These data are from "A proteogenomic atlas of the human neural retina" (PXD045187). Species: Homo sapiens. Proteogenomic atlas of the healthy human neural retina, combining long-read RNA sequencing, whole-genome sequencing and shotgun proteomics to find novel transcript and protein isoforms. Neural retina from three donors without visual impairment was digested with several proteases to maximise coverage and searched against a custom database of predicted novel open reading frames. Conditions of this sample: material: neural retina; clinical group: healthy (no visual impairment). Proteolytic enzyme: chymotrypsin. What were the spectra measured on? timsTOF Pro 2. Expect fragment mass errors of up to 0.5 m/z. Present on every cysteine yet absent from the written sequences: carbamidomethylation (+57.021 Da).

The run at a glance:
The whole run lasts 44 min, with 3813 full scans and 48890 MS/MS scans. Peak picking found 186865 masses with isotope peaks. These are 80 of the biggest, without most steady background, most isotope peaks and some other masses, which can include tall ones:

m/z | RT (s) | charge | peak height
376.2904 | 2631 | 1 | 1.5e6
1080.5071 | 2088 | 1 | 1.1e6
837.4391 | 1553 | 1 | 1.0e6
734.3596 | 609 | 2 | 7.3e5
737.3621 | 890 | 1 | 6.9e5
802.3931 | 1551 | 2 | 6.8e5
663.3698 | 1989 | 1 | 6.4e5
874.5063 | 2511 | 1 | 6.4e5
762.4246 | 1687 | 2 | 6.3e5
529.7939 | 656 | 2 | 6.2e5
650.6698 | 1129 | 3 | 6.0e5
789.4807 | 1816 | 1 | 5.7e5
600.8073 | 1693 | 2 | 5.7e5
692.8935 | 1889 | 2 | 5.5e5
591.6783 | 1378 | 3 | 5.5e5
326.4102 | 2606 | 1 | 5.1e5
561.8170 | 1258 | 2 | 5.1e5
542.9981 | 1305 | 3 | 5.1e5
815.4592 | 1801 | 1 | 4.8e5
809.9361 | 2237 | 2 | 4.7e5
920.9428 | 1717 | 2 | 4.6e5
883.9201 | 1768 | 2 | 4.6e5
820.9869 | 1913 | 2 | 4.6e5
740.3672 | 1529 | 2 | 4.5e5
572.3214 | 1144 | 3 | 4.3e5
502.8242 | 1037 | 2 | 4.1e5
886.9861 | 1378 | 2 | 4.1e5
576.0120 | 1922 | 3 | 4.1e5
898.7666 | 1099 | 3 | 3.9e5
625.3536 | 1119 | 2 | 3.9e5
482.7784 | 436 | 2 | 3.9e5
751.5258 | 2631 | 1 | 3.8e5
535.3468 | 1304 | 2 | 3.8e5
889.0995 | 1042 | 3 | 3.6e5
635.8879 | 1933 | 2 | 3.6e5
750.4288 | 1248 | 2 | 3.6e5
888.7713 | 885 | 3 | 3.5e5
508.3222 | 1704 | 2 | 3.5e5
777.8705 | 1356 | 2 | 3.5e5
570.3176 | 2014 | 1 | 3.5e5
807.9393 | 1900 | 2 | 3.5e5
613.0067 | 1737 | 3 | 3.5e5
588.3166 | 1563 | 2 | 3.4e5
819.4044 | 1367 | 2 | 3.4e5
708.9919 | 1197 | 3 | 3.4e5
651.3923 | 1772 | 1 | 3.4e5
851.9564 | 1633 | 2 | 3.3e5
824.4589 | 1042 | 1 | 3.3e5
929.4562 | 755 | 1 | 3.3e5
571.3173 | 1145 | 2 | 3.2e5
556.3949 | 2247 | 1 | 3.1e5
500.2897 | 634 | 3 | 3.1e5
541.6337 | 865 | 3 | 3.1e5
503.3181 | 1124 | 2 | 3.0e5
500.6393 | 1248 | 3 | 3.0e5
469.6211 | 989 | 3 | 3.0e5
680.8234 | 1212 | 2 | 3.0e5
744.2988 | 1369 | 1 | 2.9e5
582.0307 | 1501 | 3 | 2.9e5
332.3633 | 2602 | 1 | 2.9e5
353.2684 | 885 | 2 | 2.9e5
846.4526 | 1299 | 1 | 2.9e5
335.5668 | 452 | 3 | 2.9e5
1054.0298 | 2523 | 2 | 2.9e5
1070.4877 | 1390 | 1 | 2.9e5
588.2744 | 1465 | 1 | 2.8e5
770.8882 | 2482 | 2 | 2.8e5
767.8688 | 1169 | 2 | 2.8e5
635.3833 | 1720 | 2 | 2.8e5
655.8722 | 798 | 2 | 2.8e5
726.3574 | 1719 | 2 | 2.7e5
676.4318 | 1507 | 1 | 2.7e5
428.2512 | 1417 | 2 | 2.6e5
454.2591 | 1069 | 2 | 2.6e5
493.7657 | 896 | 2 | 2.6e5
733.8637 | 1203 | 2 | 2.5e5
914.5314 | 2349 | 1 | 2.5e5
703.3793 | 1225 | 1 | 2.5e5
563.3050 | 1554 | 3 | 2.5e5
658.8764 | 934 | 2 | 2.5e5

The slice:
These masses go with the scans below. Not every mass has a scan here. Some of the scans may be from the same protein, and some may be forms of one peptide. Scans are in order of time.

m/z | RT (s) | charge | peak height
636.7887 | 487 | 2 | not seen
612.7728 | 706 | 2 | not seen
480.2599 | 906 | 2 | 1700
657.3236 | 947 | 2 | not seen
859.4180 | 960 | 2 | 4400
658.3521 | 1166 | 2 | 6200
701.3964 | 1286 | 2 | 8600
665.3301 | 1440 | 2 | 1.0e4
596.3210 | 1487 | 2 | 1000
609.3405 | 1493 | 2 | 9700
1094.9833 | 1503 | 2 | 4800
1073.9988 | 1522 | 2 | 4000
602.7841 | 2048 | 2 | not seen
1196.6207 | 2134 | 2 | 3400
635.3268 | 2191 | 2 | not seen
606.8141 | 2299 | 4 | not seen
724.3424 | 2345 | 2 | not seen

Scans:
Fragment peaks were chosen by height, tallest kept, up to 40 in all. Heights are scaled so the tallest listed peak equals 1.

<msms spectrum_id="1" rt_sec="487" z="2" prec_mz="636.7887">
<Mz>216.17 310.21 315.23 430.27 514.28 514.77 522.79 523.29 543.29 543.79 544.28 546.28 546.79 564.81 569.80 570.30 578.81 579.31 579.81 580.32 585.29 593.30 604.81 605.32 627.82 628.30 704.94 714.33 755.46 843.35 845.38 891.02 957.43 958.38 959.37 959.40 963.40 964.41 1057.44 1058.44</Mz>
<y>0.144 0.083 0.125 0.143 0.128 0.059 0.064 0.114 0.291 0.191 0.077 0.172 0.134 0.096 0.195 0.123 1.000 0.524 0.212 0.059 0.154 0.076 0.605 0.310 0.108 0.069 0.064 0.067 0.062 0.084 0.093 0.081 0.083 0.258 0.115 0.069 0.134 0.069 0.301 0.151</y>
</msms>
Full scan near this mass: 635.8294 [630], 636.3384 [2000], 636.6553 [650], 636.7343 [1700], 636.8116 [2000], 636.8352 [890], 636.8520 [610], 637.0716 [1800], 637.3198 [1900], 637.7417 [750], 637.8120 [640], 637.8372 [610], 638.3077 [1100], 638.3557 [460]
Candidate sequences: {"SKVDEEQM[Oxidation]KY": "99%"}
Source protein: X-ray repair cross-complementing protein 5 (XRCC5, P13010)
Matched peaks: y8 1057.44, y7 958.38, b9 2+ 546.28, y4 585.29, y8 M+1 1058.44, b2 216.17, b4 430.27, b8 963.40, b3 315.23, y7 M+1 959.37, precursor-H2O 2+ 627.82, y6 843.35, y2 310.21, y9 2+ 593.30, b8 M+1 964.41, y5 714.33

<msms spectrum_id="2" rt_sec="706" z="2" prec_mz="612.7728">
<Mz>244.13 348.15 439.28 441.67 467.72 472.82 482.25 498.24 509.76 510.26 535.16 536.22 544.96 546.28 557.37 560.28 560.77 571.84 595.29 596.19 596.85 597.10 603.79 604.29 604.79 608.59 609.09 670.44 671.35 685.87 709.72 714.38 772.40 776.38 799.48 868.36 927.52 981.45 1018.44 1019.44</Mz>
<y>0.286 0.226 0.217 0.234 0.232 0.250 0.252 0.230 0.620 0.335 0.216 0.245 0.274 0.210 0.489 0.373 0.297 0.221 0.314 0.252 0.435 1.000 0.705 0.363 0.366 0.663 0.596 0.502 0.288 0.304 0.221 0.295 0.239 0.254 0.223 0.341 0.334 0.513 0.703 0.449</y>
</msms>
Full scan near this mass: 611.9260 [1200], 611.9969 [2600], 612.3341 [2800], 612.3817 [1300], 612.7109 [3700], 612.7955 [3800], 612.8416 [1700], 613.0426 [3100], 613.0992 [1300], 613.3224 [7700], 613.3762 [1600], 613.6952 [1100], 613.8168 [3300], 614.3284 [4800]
Candidate sequences: {"NELKGETMDTS": "99%"}
Source protein: RuvB-like 2 (RUVBL2, Q9Y230)
Matched peaks: precursor-H2O 2+ 603.79, b9 1018.44, b9 2+ 509.76, y9 981.45, b9 M+1 1019.44, b10 2+ 560.28, y8 868.36, b6 671.35, b2 244.13, y9-H2O 2+ 482.25, y5-H2O 536.22, b7 772.40

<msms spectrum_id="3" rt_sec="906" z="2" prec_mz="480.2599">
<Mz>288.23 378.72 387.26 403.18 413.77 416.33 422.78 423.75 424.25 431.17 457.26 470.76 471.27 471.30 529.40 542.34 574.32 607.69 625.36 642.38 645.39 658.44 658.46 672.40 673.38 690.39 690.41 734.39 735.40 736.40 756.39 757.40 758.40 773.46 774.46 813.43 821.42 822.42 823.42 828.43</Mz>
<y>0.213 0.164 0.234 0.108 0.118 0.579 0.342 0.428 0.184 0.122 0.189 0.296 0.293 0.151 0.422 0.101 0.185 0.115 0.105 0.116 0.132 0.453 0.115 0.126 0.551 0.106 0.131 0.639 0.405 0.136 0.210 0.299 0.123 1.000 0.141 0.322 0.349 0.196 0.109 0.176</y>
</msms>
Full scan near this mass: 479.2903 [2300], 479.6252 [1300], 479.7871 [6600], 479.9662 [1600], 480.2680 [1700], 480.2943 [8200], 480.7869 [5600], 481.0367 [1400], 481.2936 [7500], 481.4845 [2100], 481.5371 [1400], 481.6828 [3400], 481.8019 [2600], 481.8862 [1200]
Candidate sequences: {"DADEIKRL": "99%"}
Source protein: Calcineurin subunit B type 1 (PPP3R1, P63098)
Matched peaks: y6 773.46, y3 416.33, y5 658.44, y4 529.40, y7 2+ 422.78, precursor-H2O 2+ 471.27, y6 2+ 387.26, y2 288.23, b7 828.43, y6 M+1 774.46, b6 672.40, b4 431.17, a4 403.18

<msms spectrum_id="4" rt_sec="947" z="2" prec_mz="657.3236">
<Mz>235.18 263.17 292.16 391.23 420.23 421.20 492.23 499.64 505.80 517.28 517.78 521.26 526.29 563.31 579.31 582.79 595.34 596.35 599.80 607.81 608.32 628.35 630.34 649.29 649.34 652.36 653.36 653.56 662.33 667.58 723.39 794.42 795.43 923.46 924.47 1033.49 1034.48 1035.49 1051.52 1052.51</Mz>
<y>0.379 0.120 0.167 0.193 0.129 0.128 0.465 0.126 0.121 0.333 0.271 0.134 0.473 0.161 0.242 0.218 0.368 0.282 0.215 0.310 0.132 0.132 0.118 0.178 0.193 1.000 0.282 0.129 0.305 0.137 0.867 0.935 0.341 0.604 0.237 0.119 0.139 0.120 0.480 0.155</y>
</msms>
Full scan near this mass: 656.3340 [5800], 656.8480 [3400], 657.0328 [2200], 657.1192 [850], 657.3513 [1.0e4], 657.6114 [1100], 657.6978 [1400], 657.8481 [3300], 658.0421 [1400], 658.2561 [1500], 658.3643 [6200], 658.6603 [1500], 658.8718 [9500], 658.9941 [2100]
Candidate sequences: {"VYQEAAGPHQTL": "99%"}
Source protein: Zinc finger and SCAN domain-containing protein 18 (ZSCAN18, Q8TBC5)
Matched peaks: y6 652.36, y8 794.42, y7 723.39, y9 923.46, y10 1051.52, y10 2+ 526.29, a4 492.23, a2 235.18, y5 595.34, y8 M+1 795.43, y11 2+ 607.81, b6 662.33, y6 M+1 653.36, y9 M+1 924.47, b3 391.23, a5 563.31, y10 M+1 1052.51, y10-NH3 1034.48, b2 263.17, y10-H2O 1033.49

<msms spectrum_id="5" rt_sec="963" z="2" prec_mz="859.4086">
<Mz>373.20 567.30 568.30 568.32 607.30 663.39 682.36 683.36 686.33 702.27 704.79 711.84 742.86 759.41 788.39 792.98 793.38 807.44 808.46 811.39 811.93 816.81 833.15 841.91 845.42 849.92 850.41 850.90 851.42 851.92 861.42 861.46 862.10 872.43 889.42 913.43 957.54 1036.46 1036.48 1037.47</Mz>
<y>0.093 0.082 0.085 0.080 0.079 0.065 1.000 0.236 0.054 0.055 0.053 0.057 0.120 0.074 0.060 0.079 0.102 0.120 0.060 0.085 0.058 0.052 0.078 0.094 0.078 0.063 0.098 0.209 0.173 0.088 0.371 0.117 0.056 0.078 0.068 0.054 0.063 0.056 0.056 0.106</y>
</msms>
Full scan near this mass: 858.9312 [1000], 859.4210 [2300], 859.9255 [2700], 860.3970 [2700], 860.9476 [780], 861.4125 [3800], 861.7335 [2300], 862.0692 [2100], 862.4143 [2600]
Candidate sequences: {"TTSTSQSLTEPPDEKP": "90%"}
Source protein: Late secretory pathway protein AVL9 homolog (AVL9, Q8NBF6)
Matched peaks: y6 682.36, y6 M+1 683.36, y7-H2O 793.38, precursor-H2O 2+ 850.41, y3 or b4-H2O 373.20, y5-NH3 568.30, y7 811.39, y5-H2O 567.30, b9-H2O 889.42, b8-H2O 788.39, b10 1036.46

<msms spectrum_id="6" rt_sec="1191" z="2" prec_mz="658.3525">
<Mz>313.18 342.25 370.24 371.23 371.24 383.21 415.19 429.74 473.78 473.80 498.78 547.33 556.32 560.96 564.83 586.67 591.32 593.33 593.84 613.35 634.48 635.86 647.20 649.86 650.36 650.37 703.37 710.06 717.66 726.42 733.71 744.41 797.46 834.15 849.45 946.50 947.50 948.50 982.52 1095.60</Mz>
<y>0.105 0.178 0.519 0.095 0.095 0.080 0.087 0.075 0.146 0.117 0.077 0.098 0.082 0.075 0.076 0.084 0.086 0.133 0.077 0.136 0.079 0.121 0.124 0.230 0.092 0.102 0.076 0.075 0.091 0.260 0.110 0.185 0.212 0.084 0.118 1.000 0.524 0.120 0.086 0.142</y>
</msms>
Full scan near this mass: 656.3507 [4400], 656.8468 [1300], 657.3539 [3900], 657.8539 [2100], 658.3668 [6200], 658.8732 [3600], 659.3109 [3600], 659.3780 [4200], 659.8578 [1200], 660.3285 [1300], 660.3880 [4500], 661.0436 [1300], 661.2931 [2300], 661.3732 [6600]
Candidate sequences: {"IAGQPGTGKTAIAM": "90%"}
Source protein: RuvB-like 2 (RUVBL2, Q9Y230)
Matched peaks: y10 946.50, y10 M+1 947.50, b4 370.24, a4 342.25, y10 2+ 473.78, b12 1095.60, y9 849.45, b4 M+1 371.23, b11 982.52, y6 634.48

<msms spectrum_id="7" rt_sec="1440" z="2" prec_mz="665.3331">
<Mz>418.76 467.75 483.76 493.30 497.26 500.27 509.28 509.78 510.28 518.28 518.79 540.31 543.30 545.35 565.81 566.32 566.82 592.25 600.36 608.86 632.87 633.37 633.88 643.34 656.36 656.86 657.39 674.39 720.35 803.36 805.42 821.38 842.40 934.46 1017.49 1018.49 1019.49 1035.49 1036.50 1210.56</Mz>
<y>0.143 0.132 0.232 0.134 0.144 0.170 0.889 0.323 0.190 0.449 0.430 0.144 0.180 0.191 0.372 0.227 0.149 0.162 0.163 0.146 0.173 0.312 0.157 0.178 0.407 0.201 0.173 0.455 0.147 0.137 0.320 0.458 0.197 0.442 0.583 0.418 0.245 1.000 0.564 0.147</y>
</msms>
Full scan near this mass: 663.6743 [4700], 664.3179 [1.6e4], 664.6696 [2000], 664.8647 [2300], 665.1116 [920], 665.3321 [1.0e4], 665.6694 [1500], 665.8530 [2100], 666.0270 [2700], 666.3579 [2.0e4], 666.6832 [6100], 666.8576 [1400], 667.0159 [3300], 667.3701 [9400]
Candidate sequences: {"TLKTTEMETIY": "95%"}
Source protein: RuvB-like 2 (RUVBL2, Q9Y230)
Matched peaks: b9 1035.49, b9-H2O 1017.49, b9 M+1 1036.50, b6 674.39, b9 2+ 518.28, b8 934.46, b9-H2O M+1 1018.49, b7 805.42, b5 545.35, y10-H2O 1210.56, b8 2+ 467.75

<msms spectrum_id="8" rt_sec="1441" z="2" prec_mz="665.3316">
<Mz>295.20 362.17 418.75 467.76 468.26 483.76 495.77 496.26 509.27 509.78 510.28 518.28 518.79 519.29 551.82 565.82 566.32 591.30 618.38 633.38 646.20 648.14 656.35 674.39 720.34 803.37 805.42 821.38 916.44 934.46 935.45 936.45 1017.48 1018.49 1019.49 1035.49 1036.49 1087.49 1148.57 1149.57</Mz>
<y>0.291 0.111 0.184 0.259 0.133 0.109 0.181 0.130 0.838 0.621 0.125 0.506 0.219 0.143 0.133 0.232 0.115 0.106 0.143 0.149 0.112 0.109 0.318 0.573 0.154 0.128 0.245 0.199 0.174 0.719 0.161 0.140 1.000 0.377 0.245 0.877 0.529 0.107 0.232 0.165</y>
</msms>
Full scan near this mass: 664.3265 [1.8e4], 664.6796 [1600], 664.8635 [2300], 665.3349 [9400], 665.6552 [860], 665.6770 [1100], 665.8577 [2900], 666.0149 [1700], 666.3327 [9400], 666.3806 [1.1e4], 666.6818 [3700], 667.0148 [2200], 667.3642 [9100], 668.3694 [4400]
Same precursor as scan 7 and at about the same time. Recurring here: that scan's b6, b7, b8, b8 2+, b9 and b9 2+.
Candidate sequences: {"TLKTTEMETIY": "99%"}
Source protein: RuvB-like 2 (RUVBL2, Q9Y230)
Matched peaks: b9-H2O 1017.48, b9 1035.49, b8 934.46, b6 674.39, b9 M+1 1036.49, b9 2+ 518.28, b9-H2O M+1 1018.49, y2 295.20, b8 2+ 467.76, b7 805.42, b10 1148.57, b8-H2O 916.44, b10 M+1 1149.57, b8 M+1 935.45

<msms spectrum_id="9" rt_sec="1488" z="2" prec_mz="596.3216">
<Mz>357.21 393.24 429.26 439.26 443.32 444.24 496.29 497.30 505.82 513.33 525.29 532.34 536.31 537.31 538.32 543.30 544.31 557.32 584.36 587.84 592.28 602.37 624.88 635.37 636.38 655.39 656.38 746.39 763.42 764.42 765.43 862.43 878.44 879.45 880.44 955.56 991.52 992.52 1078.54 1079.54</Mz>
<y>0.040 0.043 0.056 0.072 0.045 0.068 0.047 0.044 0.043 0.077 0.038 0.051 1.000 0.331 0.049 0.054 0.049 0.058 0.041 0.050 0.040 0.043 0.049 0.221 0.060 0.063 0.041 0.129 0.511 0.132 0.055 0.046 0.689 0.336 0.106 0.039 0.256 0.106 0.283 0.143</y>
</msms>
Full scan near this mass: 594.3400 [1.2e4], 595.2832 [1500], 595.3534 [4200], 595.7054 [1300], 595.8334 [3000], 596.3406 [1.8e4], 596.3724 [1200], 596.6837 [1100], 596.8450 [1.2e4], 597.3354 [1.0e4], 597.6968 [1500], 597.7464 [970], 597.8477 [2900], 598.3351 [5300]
Candidate sequences: {"ISIDQVPRTY": "99%"}
Source protein: Secernin-1 (SCRN1, Q12765)
Matched peaks: y4 536.31, y7 878.44, y6 763.42, y7 M+1 879.45, y4 M+1 537.31, y9 1078.54, y8 991.52, y5 635.37, y9 M+1 1079.54, y6 M+1 764.42, y6-NH3 746.39, y8 M+1 992.52, y3 439.26, y5 M+1 636.38, b5 557.32, b4 429.26, y8 2+ 496.29, b6 656.38

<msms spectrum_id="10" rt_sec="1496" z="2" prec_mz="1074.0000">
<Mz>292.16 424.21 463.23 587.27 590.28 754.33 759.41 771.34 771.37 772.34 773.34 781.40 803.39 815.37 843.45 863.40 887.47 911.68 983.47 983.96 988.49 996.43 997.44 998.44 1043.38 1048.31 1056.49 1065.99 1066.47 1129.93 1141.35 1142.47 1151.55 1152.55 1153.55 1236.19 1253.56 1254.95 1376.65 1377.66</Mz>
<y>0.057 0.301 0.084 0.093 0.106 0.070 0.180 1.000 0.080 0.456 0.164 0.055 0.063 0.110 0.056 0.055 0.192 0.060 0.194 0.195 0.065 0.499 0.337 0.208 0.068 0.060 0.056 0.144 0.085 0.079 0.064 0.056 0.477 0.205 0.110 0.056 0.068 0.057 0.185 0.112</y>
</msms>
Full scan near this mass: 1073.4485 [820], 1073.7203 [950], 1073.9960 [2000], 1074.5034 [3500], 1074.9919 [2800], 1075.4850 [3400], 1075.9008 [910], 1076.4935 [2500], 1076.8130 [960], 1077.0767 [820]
Candidate sequences: {"TPPPPPTAQTYPQPSYNQY": "90%"}
Source protein: Heterogeneous nuclear ribonucleoprotein U-like protein 1 (HNRNPUL1, Q9BUJ2)
Matched peaks: y6 771.34, y8 996.43, b11 1151.55, y8 M+1 997.44, y3 424.21, b11 M+1 1152.55, b9 887.47, b13 1376.65, b8 759.41, precursor-NH3 2+ 1065.99, b13 M+1 1377.66, y4 or b6 587.27, y6-NH3 754.33, b10 988.49, y2-H2O 292.16

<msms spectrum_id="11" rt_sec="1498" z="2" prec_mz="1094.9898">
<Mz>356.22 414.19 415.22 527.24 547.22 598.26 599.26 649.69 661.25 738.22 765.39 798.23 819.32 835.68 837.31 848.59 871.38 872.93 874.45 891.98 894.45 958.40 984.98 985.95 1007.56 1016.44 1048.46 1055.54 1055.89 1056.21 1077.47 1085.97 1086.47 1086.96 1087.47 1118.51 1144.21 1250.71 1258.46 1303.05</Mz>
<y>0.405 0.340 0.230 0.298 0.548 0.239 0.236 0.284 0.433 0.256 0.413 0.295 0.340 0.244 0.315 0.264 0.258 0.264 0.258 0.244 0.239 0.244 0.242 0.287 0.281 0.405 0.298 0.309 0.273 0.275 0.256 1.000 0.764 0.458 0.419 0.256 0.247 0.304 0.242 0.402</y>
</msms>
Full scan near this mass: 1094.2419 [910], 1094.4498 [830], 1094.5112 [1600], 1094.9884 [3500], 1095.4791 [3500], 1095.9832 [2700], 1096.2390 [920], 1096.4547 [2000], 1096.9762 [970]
Candidate sequences: {"GTDGTDNPLSGGDQYQNITVH": "70%"}
Source protein: X-ray repair cross-complementing protein 5 (XRCC5, P13010), if the peptide is right
Matched peaks: precursor-H2O 2+ 1085.97, b6 547.22, b7 661.25, y3 356.22, y19 2+ 1016.44, b5-H2O 414.19, b9 871.38, y7 874.45, b10 958.40

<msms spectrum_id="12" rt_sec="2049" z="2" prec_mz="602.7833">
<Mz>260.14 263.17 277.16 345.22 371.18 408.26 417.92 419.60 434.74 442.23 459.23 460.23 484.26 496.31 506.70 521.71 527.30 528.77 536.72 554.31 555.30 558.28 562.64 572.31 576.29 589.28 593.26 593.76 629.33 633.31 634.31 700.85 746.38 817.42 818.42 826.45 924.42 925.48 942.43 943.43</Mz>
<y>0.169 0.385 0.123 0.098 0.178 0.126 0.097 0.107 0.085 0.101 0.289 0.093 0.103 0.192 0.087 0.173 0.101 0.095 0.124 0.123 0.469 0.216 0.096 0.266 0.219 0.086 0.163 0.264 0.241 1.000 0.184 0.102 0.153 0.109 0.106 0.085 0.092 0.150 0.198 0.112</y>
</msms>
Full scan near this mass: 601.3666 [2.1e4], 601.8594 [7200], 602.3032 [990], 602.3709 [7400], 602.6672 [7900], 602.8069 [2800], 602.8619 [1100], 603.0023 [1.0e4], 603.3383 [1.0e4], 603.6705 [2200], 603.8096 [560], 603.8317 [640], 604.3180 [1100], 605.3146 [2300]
Candidate sequences: {"GMAQALGPDTPF": "99%"}
Source protein: RuvB-like 2 (RUVBL2, Q9Y230)
Matched peaks: y6 633.31, b6-NH3 555.30, y2 263.17, b5 459.23, b6 572.31, precursor-H2O 2+ 593.76, b7 629.33, y5 576.29, y5-H2O 558.28, b10 942.43, y6 M+1 634.31, b4-NH3 371.18, b3 260.14, y7 746.38, b10-NH3 925.48, b6-H2O 554.31, b10 M+1 943.43, y8 817.42, b5-NH3 442.23, b5 M+1 460.23, b10-H2O 924.42

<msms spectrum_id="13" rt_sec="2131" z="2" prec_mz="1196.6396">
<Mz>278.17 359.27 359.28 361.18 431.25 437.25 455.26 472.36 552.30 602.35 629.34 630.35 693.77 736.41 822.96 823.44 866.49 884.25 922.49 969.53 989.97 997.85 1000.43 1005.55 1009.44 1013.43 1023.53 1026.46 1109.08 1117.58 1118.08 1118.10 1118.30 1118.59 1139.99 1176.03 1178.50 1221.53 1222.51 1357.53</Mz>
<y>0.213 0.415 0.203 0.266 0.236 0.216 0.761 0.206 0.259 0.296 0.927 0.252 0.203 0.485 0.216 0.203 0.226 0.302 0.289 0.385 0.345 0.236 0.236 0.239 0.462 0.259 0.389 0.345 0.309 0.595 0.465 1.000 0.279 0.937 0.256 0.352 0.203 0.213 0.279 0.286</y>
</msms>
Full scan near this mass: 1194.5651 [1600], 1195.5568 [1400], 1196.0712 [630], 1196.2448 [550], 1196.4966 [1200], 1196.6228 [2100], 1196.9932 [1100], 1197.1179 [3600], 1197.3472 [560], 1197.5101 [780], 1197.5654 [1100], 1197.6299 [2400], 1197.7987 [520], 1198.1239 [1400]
Candidate sequences: {"SAPQAPALSVTGPITANSEQIARL": "90%"}
Source protein: TOM1-like protein 2 (TOM1L2, Q6ZVM7)
Matched peaks: y22 2+ 1118.10, b5 455.26, b8 736.41, y3 359.27, b11 1023.53, y19 2+ 969.53, b10 922.49, b6 552.30, b11-H2O 1005.55, b5-H2O 437.25, y4 472.36, b9 823.44

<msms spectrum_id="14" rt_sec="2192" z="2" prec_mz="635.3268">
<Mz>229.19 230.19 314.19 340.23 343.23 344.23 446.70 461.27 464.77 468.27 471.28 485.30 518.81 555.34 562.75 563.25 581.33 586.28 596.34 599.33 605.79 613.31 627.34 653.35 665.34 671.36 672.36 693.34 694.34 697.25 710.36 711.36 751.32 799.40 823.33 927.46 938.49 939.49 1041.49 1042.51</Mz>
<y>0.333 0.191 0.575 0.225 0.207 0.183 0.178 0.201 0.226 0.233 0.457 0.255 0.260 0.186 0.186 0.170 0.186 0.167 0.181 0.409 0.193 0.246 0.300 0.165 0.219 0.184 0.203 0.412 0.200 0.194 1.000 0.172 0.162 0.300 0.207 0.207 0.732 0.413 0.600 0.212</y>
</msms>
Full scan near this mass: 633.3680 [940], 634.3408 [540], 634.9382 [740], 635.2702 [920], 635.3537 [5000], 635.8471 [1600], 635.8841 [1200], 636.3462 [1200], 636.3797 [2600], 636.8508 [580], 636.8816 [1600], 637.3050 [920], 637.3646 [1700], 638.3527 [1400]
Candidate sequences: {"MSLPELQQNPL": "99%"}
Source protein: Calcineurin subunit B type 1 (PPP3R1, P63098)
Matched peaks: y8 938.49, b9 1041.49, b3-H2O 314.19, y4 471.28, y8 M+1 939.49, y5 599.33, y2 229.19, b7 799.40, b9 M+1 1042.51, y3 343.23, b8 927.46, y5-H2O 581.33, b6 671.36, b6-H2O 653.35

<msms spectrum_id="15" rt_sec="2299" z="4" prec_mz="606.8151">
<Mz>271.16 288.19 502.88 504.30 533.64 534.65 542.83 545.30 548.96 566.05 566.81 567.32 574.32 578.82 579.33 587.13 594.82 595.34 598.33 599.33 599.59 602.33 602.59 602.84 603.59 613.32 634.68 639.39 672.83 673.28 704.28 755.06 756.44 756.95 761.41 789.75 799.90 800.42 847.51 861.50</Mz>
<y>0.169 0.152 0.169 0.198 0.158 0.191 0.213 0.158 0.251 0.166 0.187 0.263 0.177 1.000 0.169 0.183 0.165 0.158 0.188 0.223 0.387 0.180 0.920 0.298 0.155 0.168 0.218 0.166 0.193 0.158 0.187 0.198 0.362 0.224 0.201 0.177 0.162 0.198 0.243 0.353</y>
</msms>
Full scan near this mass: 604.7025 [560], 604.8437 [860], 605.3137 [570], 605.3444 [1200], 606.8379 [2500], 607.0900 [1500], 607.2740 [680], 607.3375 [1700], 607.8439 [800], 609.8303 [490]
Candidate sequences: {"GSPAVVSPMVGNTAPPSSLSSQLAGL": "55%"}
Source protein: TOM1-like protein 2 (TOM1L2, Q6ZVM7), if the peptide is right
Matched peaks: precursor-H2O 4+ 602.59, b13 2+ 599.59, b7 598.33

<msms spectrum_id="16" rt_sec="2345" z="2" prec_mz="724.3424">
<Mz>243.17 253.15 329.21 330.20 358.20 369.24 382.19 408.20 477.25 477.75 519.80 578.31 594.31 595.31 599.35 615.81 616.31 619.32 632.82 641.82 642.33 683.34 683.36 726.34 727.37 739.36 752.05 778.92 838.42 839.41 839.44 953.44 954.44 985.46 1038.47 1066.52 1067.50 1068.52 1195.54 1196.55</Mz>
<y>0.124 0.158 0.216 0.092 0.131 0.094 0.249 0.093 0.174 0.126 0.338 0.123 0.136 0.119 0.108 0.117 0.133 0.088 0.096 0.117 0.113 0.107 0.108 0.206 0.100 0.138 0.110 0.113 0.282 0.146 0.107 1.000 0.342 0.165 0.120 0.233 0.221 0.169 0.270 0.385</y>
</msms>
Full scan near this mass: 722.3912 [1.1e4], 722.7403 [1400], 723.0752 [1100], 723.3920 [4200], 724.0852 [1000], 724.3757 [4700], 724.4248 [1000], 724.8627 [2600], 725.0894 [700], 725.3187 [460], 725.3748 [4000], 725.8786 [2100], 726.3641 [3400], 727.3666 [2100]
Candidate sequences: {"IDEVHMLDIESF": "98%"}
Source protein: RuvB-like 2 (RUVBL2, Q9Y230)
Matched peaks: b8 953.44, b8 M+1 954.44, b7 838.42, b10 1195.54, y3 382.19, b9 1066.52, y4-H2O or b8 2+ 477.25, y2 253.15, b7 M+1 839.41, b5 594.31, b3 358.20, b11 2+ 641.82

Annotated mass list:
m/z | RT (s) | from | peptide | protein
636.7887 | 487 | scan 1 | SKVDEEQM[Oxidation]KY | XRCC5
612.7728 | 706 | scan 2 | NELKGETMDTS | RUVBL2
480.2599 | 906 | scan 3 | DADEIKRL | PPP3R1
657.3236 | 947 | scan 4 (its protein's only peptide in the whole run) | VYQEAAGPHQTL | ZSCAN18 (rests on one peptide)
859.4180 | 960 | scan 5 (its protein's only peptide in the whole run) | TTSTSQSLTEPPDEKP | AVL9 (rests on one peptide)
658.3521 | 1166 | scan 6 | IAGQPGTGKTAIAM | RUVBL2
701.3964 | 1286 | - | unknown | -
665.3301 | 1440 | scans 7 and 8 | TLKTTEMETIY | RUVBL2
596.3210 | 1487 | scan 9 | ISIDQVPRTY | SCRN1
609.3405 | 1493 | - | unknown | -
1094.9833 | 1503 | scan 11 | GTDGTDNPLSGGDQYQNITVH (uncertain) | XRCC5, if the peptide is right
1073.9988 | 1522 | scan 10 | TPPPPPTAQTYPQPSYNQY | HNRNPUL1
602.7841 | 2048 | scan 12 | GMAQALGPDTPF | RUVBL2
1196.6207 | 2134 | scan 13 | SAPQAPALSVTGPITANSEQIARL | TOM1L2
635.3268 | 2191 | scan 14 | MSLPELQQNPL | PPP3R1
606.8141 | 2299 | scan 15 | GSPAVVSPMVGNTAPPSSLSSQLAGL (uncertain) | TOM1L2, if the peptide is right
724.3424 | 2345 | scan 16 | IDEVHMLDIESF | RUVBL2

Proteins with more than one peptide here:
- Scans 2, 6, 7, 8, 12 and 16: 5 peptides of RuvB-like 2 (RUVBL2, Q9Y230). These scans cover residues 75-100, 162-172, 298-309 and 453-463 of its 463 residues.
- Scans 3 and 14: 2 peptides of Calcineurin subunit B type 1 (PPP3R1, P63098). These scans cover residues 16-23 and 44-54 of its 170 residues.